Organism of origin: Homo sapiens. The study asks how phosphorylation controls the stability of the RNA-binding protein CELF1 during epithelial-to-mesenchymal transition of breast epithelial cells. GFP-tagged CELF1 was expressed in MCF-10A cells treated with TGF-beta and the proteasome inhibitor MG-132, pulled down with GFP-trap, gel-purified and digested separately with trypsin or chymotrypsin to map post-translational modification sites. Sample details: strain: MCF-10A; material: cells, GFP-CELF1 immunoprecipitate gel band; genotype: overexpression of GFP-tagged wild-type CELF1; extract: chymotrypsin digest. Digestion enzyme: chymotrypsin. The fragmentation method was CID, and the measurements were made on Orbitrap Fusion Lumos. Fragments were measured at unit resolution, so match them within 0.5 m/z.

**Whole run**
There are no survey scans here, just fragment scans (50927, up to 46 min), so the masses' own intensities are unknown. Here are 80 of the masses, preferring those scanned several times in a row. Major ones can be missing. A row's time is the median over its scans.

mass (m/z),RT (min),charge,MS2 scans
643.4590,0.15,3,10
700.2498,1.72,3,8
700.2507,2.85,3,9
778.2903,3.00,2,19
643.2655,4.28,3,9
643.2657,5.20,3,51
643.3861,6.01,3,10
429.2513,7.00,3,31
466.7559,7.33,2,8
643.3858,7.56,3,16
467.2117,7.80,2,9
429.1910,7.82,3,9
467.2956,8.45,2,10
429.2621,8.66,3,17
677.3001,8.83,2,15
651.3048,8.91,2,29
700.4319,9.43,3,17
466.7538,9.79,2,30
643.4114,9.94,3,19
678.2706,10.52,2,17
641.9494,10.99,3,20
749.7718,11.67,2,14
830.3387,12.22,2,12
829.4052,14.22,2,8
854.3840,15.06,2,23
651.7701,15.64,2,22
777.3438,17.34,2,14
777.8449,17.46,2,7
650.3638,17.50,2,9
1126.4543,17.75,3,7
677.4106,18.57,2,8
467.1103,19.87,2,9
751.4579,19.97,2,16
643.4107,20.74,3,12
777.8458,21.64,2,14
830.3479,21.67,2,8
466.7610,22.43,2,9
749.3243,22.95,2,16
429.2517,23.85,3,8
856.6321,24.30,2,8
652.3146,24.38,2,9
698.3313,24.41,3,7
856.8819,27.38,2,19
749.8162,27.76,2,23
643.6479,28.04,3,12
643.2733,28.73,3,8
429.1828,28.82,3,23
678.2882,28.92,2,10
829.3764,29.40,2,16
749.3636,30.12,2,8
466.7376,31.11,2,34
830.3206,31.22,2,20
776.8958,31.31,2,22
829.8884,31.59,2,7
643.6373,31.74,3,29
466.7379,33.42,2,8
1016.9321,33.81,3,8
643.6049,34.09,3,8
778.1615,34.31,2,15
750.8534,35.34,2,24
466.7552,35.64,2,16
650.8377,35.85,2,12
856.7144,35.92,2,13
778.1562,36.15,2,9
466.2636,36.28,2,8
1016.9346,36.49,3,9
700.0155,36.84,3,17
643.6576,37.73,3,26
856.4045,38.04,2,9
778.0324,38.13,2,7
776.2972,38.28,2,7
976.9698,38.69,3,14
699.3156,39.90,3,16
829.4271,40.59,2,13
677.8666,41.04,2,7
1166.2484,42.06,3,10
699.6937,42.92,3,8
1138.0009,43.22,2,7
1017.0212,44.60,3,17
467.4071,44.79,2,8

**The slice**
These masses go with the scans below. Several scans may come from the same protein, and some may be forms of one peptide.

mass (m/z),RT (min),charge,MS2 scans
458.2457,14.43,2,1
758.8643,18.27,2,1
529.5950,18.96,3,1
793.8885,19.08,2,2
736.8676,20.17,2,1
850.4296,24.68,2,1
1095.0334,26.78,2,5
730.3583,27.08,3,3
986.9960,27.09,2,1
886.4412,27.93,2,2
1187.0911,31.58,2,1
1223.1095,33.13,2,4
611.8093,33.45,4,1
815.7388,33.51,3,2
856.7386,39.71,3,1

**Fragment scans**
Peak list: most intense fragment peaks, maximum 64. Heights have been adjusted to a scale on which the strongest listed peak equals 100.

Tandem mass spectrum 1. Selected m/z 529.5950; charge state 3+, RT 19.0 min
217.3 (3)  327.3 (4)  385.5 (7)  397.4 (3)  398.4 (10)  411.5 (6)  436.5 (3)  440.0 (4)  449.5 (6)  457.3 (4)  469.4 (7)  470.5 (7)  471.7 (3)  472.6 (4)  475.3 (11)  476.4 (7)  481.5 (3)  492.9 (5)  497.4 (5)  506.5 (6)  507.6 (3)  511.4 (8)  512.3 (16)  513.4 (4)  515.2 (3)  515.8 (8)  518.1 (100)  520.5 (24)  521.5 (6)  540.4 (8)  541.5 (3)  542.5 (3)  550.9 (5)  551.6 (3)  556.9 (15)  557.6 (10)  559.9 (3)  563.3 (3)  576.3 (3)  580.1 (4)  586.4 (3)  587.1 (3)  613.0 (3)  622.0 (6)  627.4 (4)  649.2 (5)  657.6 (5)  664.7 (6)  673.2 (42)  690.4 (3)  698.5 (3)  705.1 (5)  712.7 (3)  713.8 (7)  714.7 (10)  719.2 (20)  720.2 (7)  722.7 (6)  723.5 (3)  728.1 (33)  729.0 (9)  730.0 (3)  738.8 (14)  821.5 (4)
Proposed peptide: AALAAAASAAQNTPSGTN, fairly confident, 90%
Fragment assignments: 327.3 is b4, 398.4 is b5, 469.4 is b6, 475.3 is y5, 540.4 is b7, 541.5 is b7 isotope, 556.9 is b13++, 576.3 is y6, 627.4 is b8, 690.4 is y7, 698.5 is b9, 719.2 is b17-H2O++, 728.1 is b17++

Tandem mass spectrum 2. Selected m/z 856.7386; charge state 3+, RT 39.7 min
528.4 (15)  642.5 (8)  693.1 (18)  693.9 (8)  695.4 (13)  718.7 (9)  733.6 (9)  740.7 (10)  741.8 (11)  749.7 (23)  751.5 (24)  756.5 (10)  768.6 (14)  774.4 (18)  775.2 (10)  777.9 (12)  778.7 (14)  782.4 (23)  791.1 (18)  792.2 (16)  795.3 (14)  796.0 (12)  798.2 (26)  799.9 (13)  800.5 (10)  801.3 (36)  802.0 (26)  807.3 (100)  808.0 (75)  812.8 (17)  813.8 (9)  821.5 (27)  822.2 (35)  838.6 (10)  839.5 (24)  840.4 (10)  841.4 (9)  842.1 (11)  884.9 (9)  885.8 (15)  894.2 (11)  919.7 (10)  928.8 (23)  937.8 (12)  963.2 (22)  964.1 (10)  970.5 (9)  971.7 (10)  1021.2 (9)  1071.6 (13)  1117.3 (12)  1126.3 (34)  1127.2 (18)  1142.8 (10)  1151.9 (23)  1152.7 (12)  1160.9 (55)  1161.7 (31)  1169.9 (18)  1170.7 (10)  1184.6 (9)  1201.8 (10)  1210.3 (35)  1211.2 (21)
Proposed peptide: AAAASAAQNTPSGTNALTTSSS(+79.97)PLSVL, leaning, 75% or AAAASAAQNTPSGTNALTT(+79.97)SSSPLSVL, doubtful, 5% or something unlisted, doubtful, 20%
Fragment assignments for the leading candidate: 528.4 is y5, 642.5 is b8, 693.1 is b16++, 695.4 is y6, 749.7 is b17++, 756.5 is b9, 782.4 is y7, 799.9 is b18++, 894.2 is b20++, 937.8 is b21++, 970.5 is y9, 1071.6 is y10, 1126.3 is b24++, 1160.9 is b25-H2O++, 1184.6 is y11, 1210.3 is b26-H2O++

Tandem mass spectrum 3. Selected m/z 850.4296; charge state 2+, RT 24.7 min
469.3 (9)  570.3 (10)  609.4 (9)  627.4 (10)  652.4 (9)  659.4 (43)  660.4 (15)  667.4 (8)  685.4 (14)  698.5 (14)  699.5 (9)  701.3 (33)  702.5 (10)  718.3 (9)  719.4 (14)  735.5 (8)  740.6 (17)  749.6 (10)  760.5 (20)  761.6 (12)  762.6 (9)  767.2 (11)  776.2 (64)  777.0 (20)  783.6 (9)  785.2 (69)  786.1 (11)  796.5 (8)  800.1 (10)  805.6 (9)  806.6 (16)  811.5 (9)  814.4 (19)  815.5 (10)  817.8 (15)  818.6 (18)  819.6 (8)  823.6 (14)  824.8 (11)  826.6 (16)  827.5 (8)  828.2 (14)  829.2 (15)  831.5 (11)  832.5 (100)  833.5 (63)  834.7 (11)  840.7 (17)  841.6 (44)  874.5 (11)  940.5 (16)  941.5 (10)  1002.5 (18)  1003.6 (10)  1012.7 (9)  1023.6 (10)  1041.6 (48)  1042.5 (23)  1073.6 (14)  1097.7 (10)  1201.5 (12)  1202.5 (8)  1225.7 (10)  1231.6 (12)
Proposed peptide: ALAAAASAAQNTPSGTNAL, fairly confident, 90%
Fragment assignments: 469.3 is b6, 609.4 is b8-H2O, 627.4 is b8, 659.4 is y7, 660.4 is y7 isotope, 698.5 is b9, 760.5 is y8, 761.6 is y8 isotope, 826.6 is b10, 827.5 is b10 isotope, 841.6 is prec-H2O++, 874.5 is y9, 940.5 is b11, 941.5 is b11 isotope, 1002.5 is y10, 1003.6 is y10 isotope, 1023.6 is b12-H2O, 1041.6 is b12, 1042.5 is b12 isotope, 1073.6 is y11, 1225.7 is b14, 1231.6 is y13

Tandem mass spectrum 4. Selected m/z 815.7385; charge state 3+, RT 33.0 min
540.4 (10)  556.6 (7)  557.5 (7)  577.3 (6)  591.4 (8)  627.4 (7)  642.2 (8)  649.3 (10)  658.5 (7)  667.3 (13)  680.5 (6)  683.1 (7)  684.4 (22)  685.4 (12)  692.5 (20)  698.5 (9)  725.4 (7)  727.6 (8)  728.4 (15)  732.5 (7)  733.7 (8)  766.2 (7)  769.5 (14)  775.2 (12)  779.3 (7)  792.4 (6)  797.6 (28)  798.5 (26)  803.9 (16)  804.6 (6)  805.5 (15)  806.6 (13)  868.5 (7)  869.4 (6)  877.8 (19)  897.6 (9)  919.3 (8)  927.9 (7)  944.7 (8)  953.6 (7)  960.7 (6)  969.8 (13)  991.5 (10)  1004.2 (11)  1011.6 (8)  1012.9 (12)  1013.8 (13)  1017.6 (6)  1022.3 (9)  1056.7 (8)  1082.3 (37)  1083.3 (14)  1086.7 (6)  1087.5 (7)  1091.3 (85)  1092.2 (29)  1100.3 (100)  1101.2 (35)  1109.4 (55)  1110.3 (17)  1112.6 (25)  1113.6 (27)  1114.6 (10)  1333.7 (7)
Relative to scan 1, the neutral mass is about 858.43 Da heavier. Shared peaks include scan 1's b7, b8 and b9. Shifted by that mass: that scan's y5 to 1333.7 (y14 here).
Proposed peptide: AALAAAASAAQNTPSGTN(+0.98)ALTTSSSPL, leaning, 80% or something unlisted, doubtful, 20%
Fragment assignments: 540.4 is b7, 591.4 is y6, 627.4 is b8, 649.3 is b15++, 680.5 is b9-H2O, 692.5 is y7, 698.5 is b9, 769.5 is b10, 805.5 is y8, 868.5 is b20-H2O++, 877.8 is b20++, 897.6 is b11, 919.3 is b21-H2O++, 969.8 is b22-H2O++, 991.5 is y10, 1011.6 is b12, 1022.3 is b23++, 1056.7 is b24-H2O++, 1100.3 is b25-H2O++, 1109.4 is b25++, 1112.6 is b13, 1333.7 is y14

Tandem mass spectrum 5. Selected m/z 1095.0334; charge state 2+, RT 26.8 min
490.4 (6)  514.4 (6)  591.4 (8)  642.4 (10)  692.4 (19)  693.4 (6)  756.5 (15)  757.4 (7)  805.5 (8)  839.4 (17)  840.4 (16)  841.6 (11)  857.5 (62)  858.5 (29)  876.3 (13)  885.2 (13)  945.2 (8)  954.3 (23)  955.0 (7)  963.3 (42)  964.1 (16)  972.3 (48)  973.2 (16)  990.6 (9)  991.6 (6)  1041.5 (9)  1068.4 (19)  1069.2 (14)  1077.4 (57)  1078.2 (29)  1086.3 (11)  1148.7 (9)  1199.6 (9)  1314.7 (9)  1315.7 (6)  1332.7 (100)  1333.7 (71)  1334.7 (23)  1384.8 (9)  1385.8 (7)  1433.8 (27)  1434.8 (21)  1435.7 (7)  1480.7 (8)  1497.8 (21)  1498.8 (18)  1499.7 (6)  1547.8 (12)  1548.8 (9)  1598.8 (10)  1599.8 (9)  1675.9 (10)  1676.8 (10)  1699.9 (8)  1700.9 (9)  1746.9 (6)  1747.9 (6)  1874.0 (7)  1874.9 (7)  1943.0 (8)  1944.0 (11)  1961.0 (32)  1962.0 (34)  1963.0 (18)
Proposed peptide: AAAASAAQNTPSGTNALTTSSSPL, confident, 99%
Fragment assignments: 490.4 is y5, 514.4 is b7, 591.4 is y6, 642.4 is b8, 692.4 is y7, 693.4 is y7 isotope, 756.5 is b9, 757.4 is b9 isotope, 805.5 is y8, 839.4 is b10-H2O, 857.5 is b10, 990.6 is y10, 991.6 is y10 isotope, 1041.5 is b12, 1086.3 is prec-H2O++, 1148.7 is y12, 1199.6 is b14, 1314.7 is y14-H2O, 1332.7 is y14, 1333.7 is y14 isotope, 1384.8 is b16, 1385.8 is b16 isotope, 1433.8 is y15, 1434.8 is y15 isotope, 1480.7 is b17-NH3, 1497.8 is b17, 1498.8 is b17 isotope, 1547.8 is y16, 1548.8 is y16 isotope, 1598.8 is b18, 1599.8 is b18 isotope, 1675.9 is y17, 1676.8 is y17 isotope, 1699.9 is b19, 1700.9 is b19 isotope, 1746.9 is y18, 1747.9 is y18 isotope, 1874.0 is b21, 1874.9 is b21 isotope, 1943.0 is b22-H2O, 1944.0 is b22-NH3, 1961.0 is b22, 1962.0 is b22 isotope

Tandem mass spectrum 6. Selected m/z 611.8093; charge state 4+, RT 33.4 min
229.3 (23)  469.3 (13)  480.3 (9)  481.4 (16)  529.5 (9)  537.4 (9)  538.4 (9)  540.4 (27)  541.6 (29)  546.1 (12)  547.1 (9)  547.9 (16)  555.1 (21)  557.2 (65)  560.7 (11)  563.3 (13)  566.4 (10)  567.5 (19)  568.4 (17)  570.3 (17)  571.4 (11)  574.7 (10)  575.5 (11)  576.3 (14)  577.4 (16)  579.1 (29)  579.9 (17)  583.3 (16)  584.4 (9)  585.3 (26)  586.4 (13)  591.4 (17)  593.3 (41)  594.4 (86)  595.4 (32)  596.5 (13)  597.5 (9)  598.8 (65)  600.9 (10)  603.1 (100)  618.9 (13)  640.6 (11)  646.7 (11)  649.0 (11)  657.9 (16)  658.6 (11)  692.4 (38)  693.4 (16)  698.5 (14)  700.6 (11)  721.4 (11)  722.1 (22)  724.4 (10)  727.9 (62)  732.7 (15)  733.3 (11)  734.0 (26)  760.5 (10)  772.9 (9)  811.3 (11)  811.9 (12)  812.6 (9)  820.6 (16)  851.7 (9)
Relative to scan 1, this peptide measures about 857.44 Da heavier. Recurring here: that scan's b6, b7, b9, b13++ and b17++.
Proposed peptide: AALAAAASAAQNTPSGTNALTTSSSPL, tentative, 60% or something unlisted, tentative, 40%
Fragment assignments: 229.3 is y2, 469.3 is b6, 540.4 is b7, 557.2 is b13++, 591.4 is y6, 649.0 is b15++, 692.4 is y7, 693.4 is y7 isotope, 698.5 is b9, 727.9 is b17++, 820.6 is b19++

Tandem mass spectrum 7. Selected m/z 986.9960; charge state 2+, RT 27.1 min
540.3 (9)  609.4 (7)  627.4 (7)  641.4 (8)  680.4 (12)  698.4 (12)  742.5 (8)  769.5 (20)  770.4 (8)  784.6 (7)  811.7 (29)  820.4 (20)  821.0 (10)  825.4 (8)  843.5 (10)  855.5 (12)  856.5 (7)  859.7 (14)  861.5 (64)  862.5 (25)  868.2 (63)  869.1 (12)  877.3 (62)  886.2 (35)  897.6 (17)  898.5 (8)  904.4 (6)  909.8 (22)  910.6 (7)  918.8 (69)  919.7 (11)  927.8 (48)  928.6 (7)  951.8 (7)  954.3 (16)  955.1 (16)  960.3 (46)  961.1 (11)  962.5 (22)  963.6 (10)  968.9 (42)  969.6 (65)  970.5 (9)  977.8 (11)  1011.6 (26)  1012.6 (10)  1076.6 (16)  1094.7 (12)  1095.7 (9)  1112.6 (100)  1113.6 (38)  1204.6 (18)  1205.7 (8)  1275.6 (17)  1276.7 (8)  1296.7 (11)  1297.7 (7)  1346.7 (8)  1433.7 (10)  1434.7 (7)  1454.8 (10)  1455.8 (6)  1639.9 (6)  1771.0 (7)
Against scan 1, this peptide measures about 386.21 Da heavier. The peaks in common include that scan's b7, b8 and b9. Shifted by that mass: scan 1's y5 to 861.5 (y9 here), y6 to 962.5 (y10 here), y7 to 1076.6 (y11 here).
Proposed peptide: AALAAAASAAQNTPSGTNALTT, fairly confident, 90%
Fragment assignments: 540.3 is b7, 609.4 is b8-H2O, 627.4 is b8, 680.4 is b9-H2O, 698.4 is b9, 769.5 is b10, 770.4 is b10 isotope, 843.5 is y9-H2O, 861.5 is y9, 862.5 is y9 isotope, 897.6 is b11, 898.5 is b11 isotope, 962.5 is y10, 963.6 is y10 isotope, 977.8 is prec-H2O++, 1011.6 is b12, 1012.6 is b12 isotope, 1076.6 is y11, 1094.7 is b13-H2O, 1095.7 is b13-H2O isotope, 1112.6 is b13, 1113.6 is b13 isotope, 1204.6 is y12, 1205.7 is y12 isotope, 1275.6 is y13, 1276.7 is y13 isotope, 1296.7 is b15, 1297.7 is b15 isotope, 1346.7 is y14, 1433.7 is y15, 1434.7 is y15 isotope, 1454.8 is b17, 1455.8 is b17 isotope, 1639.9 is b19

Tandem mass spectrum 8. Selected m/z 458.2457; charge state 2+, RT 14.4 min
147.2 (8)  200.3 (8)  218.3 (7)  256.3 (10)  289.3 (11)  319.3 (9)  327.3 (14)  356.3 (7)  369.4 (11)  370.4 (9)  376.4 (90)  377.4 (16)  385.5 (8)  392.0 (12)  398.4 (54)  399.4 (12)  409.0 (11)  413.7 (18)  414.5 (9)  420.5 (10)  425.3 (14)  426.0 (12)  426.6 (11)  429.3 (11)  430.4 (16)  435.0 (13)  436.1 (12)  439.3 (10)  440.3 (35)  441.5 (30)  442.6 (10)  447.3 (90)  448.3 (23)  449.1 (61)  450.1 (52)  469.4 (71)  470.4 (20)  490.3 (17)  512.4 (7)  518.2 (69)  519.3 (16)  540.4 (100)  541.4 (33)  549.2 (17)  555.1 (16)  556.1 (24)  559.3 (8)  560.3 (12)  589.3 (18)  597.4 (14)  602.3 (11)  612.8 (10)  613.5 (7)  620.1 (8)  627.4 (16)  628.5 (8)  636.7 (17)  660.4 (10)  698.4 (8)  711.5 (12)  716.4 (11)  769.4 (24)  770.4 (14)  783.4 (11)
Relative to scan 1, the neutral mass is about 671.29 Da lighter. The peaks in common include that scan's b4, b5, b6, b7, b8 and b9.
Proposed peptide: AALAAAASAAQ, confident, 99%
Fragment assignments: 147.2 is y1, 200.3 is y2-H2O, 218.3 is y2, 256.3 is b3, 289.3 is y3, 327.3 is b4, 376.4 is y4, 377.4 is y4 isotope, 398.4 is b5, 399.4 is b5 isotope, 447.3 is y5, 448.3 is y5 isotope, 449.1 is prec-H2O++, 469.4 is b6, 470.4 is b6 isotope, 512.4 is a7, 518.2 is y6, 519.3 is y6 isotope, 540.4 is b7, 541.4 is b7 isotope, 589.3 is y7, 627.4 is b8, 628.5 is b8 isotope, 660.4 is y8, 698.4 is b9, 769.4 is b10, 770.4 is b10 isotope

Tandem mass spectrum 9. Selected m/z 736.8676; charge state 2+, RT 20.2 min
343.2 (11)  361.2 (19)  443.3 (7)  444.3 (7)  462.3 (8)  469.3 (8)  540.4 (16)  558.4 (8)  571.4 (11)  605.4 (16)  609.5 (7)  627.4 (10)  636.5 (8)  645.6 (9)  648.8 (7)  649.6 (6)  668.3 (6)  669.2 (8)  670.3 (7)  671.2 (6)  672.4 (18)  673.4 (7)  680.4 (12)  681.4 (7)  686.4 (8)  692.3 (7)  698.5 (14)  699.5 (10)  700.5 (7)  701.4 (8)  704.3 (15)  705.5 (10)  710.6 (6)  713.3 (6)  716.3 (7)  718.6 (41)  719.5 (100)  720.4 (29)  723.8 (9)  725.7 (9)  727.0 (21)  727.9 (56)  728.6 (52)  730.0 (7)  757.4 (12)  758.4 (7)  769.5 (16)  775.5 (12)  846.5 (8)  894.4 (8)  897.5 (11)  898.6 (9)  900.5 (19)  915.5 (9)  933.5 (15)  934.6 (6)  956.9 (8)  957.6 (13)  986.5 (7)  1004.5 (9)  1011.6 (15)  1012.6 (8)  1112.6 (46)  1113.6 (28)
Compared with scan 1, this peptide measures about 114.04 Da lighter. Shared peaks include scan 1's b6, b7, b8 and b9. Shifted by that mass: that scan's y5 to 361.2 (y4 here), y6 to 462.3 (y5 here).
Proposed peptide: AALAAAASAAQNTPSGT, confident, 99%
Fragment assignments: 343.2 is y4-H2O, 361.2 is y4, 462.3 is y5, 469.3 is b6, 540.4 is b7, 558.4 is y6-H2O, 609.5 is b8-H2O, 627.4 is b8, 680.4 is b9-H2O, 686.4 is y7-H2O, 698.5 is b9, 704.3 is y7, 727.9 is prec-H2O++, 757.4 is y8-H2O, 769.5 is b10, 775.5 is y8, 846.5 is y9, 897.5 is b11, 915.5 is y10-H2O, 933.5 is y10, 934.6 is y10 isotope, 986.5 is y11-H2O, 1004.5 is y11, 1011.6 is b12, 1012.6 is b12 isotope, 1112.6 is b13, 1113.6 is b13 isotope

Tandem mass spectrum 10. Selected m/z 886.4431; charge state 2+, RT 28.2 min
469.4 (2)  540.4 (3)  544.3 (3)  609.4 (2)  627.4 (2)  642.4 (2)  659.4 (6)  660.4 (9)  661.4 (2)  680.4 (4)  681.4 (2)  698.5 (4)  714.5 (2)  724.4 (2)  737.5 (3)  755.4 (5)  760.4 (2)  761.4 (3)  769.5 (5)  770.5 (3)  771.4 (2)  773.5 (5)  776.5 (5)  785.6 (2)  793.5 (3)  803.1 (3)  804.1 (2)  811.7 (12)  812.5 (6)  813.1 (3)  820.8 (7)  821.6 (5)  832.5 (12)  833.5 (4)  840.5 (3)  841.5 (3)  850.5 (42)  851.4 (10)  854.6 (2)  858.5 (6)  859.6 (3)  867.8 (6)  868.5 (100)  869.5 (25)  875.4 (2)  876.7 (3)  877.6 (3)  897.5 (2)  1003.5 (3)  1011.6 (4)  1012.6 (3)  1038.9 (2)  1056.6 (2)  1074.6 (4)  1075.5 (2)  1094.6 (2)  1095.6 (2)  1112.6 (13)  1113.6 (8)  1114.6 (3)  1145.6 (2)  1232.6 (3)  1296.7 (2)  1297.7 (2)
Compared with scan 1, this peptide measures about 185.11 Da heavier. The peaks in common include scan 1's b6, b7, b8 and b9. Shifted by that mass: that scan's y5 to 660.4 (y7 here), y6 to 761.4 (y8 here), y7 to 875.4 (y9 here).
Proposed peptide: AALAAAASAAQNTPSGTN(+0.98)AL, leaning, 75% or AALAAAASAAQN(+0.98)TPSGTNAL, doubtful, 5% or something unlisted, doubtful, 20%
Fragment assignments for the leading candidate: 469.4 is b6, 540.4 is b7, 609.4 is b8-H2O, 627.4 is b8, 660.4 is y7, 661.4 is y7 isotope, 680.4 is b9-H2O, 681.4 is b9-H2O isotope, 698.5 is b9, 761.4 is y8, 769.5 is b10, 770.5 is b10 isotope, 858.5 is y9-NH3, 859.6 is y9-NH3 isotope, 875.4 is y9, 877.6 is prec-H2O++, 897.5 is b11, 1003.5 is y10, 1011.6 is b12, 1012.6 is b12 isotope, 1056.6 is y11-H2O, 1074.6 is y11, 1075.5 is y11 isotope, 1094.6 is b13-H2O, 1112.6 is b13, 1113.6 is b13 isotope, 1232.6 is y13, 1296.7 is b15, 1297.7 is b15 isotope

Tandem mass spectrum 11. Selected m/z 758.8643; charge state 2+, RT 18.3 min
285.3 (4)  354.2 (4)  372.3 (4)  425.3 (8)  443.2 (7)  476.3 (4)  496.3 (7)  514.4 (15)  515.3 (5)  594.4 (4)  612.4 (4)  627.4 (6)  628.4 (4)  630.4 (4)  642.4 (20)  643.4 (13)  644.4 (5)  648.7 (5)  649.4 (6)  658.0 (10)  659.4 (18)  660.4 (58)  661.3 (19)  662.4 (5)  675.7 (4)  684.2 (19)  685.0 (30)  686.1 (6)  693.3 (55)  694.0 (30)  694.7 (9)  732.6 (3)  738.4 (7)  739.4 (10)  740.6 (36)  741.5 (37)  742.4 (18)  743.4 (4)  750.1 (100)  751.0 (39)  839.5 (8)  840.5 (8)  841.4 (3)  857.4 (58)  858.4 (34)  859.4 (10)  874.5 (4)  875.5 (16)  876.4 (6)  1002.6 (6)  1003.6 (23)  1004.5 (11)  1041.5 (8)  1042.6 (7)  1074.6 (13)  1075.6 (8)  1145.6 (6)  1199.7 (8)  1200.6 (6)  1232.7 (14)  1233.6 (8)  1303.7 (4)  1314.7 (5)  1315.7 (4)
Against scan 5, the neutral mass is about 672.34 Da lighter. The peaks in common include scan 5's b7, b8, b10, b12 and b14. Moved by the same mass: that scan's y12 to 476.3 (y5 here), y14 to 660.4 (y7 here), y16 to 875.5 (y9 here), y17 to 1003.6 (y10 here), y18 to 1074.6 (y11 here).
Proposed peptide: AAAASAAQNTPSGTN(+0.98)AL, fairly confident, 90%
Fragment assignments: 285.3 is b4, 354.2 is b5-H2O, 372.3 is b5, 425.3 is b6-H2O, 443.2 is b6, 476.3 is y5, 496.3 is b7-H2O, 514.4 is b7, 515.3 is b7 isotope, 642.4 is b8, 660.4 is y7, 661.3 is y7 isotope, 738.4 is b9-H2O, 739.4 is b9-NH3, 750.1 is prec-H2O++, 839.5 is b10-H2O, 840.5 is b10-NH3, 841.4 is b10-NH3 isotope, 857.4 is b10, 858.4 is b10 isotope, 875.5 is y9, 876.4 is y9 isotope, 1003.6 is y10, 1004.5 is y10 isotope, 1041.5 is b12, 1074.6 is y11, 1075.6 is y11 isotope, 1145.6 is y12, 1199.7 is b14, 1200.6 is b14 isotope, 1232.7 is y13, 1233.6 is y13 isotope, 1303.7 is y14, 1314.7 is b15, 1315.7 is b15 isotope

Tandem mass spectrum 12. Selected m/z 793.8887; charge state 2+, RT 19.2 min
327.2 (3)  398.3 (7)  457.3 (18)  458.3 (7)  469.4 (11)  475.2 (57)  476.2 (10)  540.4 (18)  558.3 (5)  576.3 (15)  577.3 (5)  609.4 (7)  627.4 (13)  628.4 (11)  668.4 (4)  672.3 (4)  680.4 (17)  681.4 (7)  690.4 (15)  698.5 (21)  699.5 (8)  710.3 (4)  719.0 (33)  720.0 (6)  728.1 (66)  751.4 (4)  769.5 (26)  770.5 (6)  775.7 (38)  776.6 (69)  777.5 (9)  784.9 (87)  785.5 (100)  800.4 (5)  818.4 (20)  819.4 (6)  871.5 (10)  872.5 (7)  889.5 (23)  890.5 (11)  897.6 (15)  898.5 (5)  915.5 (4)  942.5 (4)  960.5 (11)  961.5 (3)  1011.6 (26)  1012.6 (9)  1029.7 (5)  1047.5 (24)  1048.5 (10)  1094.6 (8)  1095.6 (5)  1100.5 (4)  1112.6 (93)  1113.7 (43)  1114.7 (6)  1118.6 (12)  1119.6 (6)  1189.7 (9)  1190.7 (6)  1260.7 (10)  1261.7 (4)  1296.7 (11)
Same neutral mass as scan 1, in a different charge state and at about the same time. Shared peaks include scan 1's b5, b6, b7, b8, b9, y5, y6 and y7.
Proposed peptide: AALAAAASAAQNTPSGTN, confident, 99%
Fragment assignments: 327.2 is b4, 398.3 is b5, 457.3 is y5-H2O, 469.4 is b6, 475.2 is y5, 476.2 is y5 isotope, 540.4 is b7, 558.3 is y6-H2O, 576.3 is y6, 577.3 is y6 isotope, 609.4 is b8-H2O, 627.4 is b8, 672.3 is y7-H2O, 680.4 is b9-H2O, 681.4 is b9-H2O isotope, 690.4 is y7, 698.5 is b9, 699.5 is b9 isotope, 751.4 is b10-H2O, 769.5 is b10, 770.5 is b10 isotope, 784.9 is prec-H2O++, 800.4 is y8-H2O, 818.4 is y8, 819.4 is y8 isotope, 871.5 is y9-H2O, 889.5 is y9, 890.5 is y9 isotope, 897.6 is b11, 898.5 is b11 isotope, 942.5 is y10-H2O, 960.5 is y10, 961.5 is y10 isotope, 1011.6 is b12, 1012.6 is b12 isotope, 1029.7 is y11-H2O, 1047.5 is y11, 1048.5 is y11 isotope, 1094.6 is b13-H2O, 1100.5 is y12-H2O, 1112.6 is b13, 1113.7 is b13 isotope, 1118.6 is y12, 1119.6 is y12 isotope, 1189.7 is y13, 1190.7 is y13 isotope, 1260.7 is y14, 1261.7 is y14 isotope, 1296.7 is b15

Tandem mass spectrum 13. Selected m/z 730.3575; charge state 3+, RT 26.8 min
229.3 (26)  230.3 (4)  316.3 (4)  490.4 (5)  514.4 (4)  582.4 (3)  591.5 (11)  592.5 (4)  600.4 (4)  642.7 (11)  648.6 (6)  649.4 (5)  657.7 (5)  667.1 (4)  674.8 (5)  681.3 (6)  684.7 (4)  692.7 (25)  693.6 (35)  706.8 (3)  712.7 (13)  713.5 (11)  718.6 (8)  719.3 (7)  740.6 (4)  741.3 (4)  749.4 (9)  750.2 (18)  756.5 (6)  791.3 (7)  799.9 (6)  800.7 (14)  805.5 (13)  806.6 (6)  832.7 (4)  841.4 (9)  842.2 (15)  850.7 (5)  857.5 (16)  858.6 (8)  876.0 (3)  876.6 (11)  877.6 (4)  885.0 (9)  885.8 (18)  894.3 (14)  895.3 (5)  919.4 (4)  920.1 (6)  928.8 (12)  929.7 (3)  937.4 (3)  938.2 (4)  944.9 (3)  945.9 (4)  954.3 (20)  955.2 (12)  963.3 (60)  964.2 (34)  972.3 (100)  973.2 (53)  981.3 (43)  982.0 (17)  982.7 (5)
Same neutral mass as scan 5, at another charge and at about the same time. The peaks in common include that scan's b7, b9, b10, y5, y6 and y8.
Proposed peptide: AAAASAAQNTPSGTNALTTSSSPL, confident, 99%
Fragment assignments: 229.3 is y2, 316.3 is y3, 490.4 is y5, 514.4 is b7, 591.5 is y6, 592.5 is y6 isotope, 600.4 is b14++, 749.4 is b17++, 756.5 is b9, 805.5 is y8, 806.6 is y8 isotope, 841.4 is b19-H2O++, 850.7 is b19++, 857.5 is b10, 876.6 is y9, 877.6 is y9 isotope, 885.0 is b20-H2O++, 894.3 is b20++, 928.8 is b21-H2O++, 972.3 is b22-H2O++, 981.3 is b22++

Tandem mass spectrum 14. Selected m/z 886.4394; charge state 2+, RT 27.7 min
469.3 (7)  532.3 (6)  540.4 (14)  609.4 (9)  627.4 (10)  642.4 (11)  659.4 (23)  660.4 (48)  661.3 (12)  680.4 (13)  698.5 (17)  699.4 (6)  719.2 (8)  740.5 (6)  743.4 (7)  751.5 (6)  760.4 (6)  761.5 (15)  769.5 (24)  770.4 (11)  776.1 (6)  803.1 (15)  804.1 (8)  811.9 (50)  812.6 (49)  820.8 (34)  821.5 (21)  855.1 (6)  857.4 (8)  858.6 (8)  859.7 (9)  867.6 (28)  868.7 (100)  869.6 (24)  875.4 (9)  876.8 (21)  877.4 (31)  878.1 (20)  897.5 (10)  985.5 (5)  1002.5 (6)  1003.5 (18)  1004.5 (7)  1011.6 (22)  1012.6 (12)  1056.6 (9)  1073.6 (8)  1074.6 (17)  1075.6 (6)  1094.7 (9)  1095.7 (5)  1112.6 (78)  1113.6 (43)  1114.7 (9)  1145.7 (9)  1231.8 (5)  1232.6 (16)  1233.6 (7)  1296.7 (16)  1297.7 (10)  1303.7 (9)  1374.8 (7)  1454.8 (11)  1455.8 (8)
Relative to scan 11, this peptide measures about 255.15 Da heavier. Shared peaks include scan 11's y7, y9, y10, y11, y12, y13 and y14. Moved by the same mass: that scan's b4 to 540.4 (b7 here), b5 to 627.4 (b8 here), b6 to 698.5 (b9 here), b7 to 769.5 (b10 here), b8 to 897.5 (b11 here).
Proposed peptide: AALAAAASAAQNTPSGTN(+0.98)AL, fairly confident, 90%
Fragment assignments: 469.3 is b6, 540.4 is b7, 609.4 is b8-H2O, 627.4 is b8, 642.4 is y7-H2O, 660.4 is y7, 661.3 is y7 isotope, 680.4 is b9-H2O, 698.5 is b9, 699.4 is b9 isotope, 743.4 is y8-H2O, 751.5 is b10-H2O, 761.5 is y8, 769.5 is b10, 770.4 is b10 isotope, 857.4 is y9-H2O, 875.4 is y9, 877.4 is prec-H2O++, 897.5 is b11, 985.5 is y10-H2O, 1003.5 is y10, 1004.5 is y10 isotope, 1011.6 is b12, 1012.6 is b12 isotope, 1056.6 is y11-H2O, 1074.6 is y11, 1075.6 is y11 isotope, 1094.7 is b13-H2O, 1112.6 is b13, 1113.6 is b13 isotope, 1145.7 is y12, 1232.6 is y13, 1233.6 is y13 isotope, 1296.7 is b15, 1297.7 is b15 isotope, 1303.7 is y14, 1374.8 is y15, 1454.8 is b17, 1455.8 is b17 isotope

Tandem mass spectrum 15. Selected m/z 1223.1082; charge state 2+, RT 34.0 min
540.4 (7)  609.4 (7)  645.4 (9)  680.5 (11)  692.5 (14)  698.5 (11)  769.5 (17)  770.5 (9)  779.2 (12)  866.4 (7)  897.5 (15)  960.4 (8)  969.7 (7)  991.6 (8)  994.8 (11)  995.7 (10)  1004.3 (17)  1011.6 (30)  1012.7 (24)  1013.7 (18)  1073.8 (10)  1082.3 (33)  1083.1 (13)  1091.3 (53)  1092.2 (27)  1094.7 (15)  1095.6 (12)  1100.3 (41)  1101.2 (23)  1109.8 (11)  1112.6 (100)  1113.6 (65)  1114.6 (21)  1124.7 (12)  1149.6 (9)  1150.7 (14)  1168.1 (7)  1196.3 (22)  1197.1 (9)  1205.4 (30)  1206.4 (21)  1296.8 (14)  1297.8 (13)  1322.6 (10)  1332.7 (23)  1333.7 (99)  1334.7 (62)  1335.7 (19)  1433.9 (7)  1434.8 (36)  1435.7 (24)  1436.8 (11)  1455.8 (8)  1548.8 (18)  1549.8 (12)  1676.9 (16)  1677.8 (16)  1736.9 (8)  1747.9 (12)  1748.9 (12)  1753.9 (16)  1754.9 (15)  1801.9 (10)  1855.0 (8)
Relative to scan 14, this peptide measures about 673.34 Da heavier. Recurring here: that scan's b7, b9, b10, b11, b12, b13 and b15. Shifted by that mass: scan 14's y7 to 1333.7 (y14 here), y8 to 1434.8 (y15 here), y9 to 1548.8 (y16 here), y10 to 1676.9 (y17 here), y11 to 1747.9 (y18 here).
Proposed peptide: AALAAAASAAQNTPSGTN(+0.98)ALTTSSSPL, fairly confident, 85% or something unlisted, doubtful, 15%
Fragment assignments: 540.4 is b7, 609.4 is b8-H2O, 680.5 is b9-H2O, 692.5 is y7, 698.5 is b9, 769.5 is b10, 770.5 is b10 isotope, 897.5 is b11, 991.6 is y10, 1011.6 is b12, 1012.7 is b12 isotope, 1094.7 is b13-H2O, 1112.6 is b13, 1113.6 is b13 isotope, 1149.6 is y12, 1296.8 is b15, 1297.8 is b15 isotope, 1333.7 is y14, 1334.7 is y14 isotope, 1434.8 is y15, 1435.7 is y15 isotope, 1548.8 is y16, 1549.8 is y16 isotope, 1676.9 is y17, 1677.8 is y17 isotope, 1736.9 is b20-NH3, 1747.9 is y18, 1748.9 is y18 isotope, 1753.9 is b20, 1754.9 is b20 isotope, 1801.9 is y19-NH3, 1855.0 is b21

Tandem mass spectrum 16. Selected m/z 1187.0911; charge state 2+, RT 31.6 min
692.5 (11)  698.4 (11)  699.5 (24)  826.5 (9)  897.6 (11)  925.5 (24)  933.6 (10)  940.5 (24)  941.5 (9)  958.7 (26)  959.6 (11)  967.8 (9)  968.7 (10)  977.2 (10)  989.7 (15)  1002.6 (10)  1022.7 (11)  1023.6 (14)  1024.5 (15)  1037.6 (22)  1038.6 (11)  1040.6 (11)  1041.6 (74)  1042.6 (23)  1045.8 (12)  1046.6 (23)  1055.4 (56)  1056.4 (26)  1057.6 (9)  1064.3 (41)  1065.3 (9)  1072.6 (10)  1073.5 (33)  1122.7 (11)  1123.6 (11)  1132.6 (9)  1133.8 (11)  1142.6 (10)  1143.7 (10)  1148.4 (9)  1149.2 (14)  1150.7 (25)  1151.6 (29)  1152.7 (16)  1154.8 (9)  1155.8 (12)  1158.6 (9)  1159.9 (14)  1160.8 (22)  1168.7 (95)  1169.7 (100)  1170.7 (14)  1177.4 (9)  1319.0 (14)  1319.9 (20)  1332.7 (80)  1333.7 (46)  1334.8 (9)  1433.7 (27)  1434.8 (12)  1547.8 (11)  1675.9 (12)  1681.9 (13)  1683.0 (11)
Relative to scan 5, this peptide measures about 184.12 Da heavier. Shared peaks include scan 5's y7, y12, y14, y15, y16 and y17. Moved by the same mass: that scan's b7 to 698.4 (b9 here), b8 to 826.5 (b10 here), b9 to 940.5 (b11 here), b10 to 1041.6 (b12 here), b17 to 1681.9 (b19 here).
Proposed peptide: ALAAAASAAQNTPSGTNALTTSSSPL, tentative, 60% or something unlisted, tentative, 40%
Fragment assignments: 692.5 is y7, 698.4 is b9, 826.5 is b10, 940.5 is b11, 941.5 is b11 isotope, 1023.6 is b12-H2O, 1024.5 is b12-NH3, 1041.6 is b12, 1042.6 is b12 isotope, 1073.5 is y11-H2O, 1148.4 is y12, 1332.7 is y14, 1333.7 is y14 isotope, 1433.7 is y15, 1434.8 is y15 isotope, 1547.8 is y16, 1675.9 is y17, 1681.9 is b19, 1683.0 is b19 isotope

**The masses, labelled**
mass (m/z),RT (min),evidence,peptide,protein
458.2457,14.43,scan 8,AALAAAASAAQ,CELF1
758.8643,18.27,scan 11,AAAASAAQNTPSGTN(+0.98)AL,CELF1
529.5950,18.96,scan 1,AALAAAASAAQNTPSGTN,CELF1
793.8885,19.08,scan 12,AALAAAASAAQNTPSGTN,CELF1
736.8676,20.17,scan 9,AALAAAASAAQNTPSGT,CELF1
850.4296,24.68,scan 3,ALAAAASAAQNTPSGTNAL,CELF1
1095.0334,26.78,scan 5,AAAASAAQNTPSGTNALTTSSSPL,CELF1
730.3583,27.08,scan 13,AAAASAAQNTPSGTNALTTSSSPL,CELF1
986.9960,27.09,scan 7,AALAAAASAAQNTPSGTNALTT,CELF1
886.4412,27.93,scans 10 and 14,AALAAAASAAQNTPSGTN(+0.98)AL,CELF1
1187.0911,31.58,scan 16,ALAAAASAAQNTPSGTNALTTSSSPL (uncertain),"CELF1, if the peptide is right"
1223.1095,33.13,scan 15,AALAAAASAAQNTPSGTN(+0.98)ALTTSSSPL,CELF1
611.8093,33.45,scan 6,AALAAAASAAQNTPSGTNALTTSSSPL (uncertain),"CELF1, if the peptide is right"
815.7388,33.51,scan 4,AALAAAASAAQNTPSGTN(+0.98)ALTTSSSPL (uncertain),"CELF1, if the peptide is right"
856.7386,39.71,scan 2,AAAASAAQNTPSGTNALTTSSS(+79.97)PLSVL (site uncertain),CELF1

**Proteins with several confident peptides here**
- Scans 1, 2, 3, 5, 7, 8, 9, 11, 12, 13, 14 and 15: 10 peptides of CUGBP Elav-like family member 1 (CELF1, Q92879). These scans cover residues 265-294 of its 486 residues. Scans 4, 6, 10 and 16 may belong here too.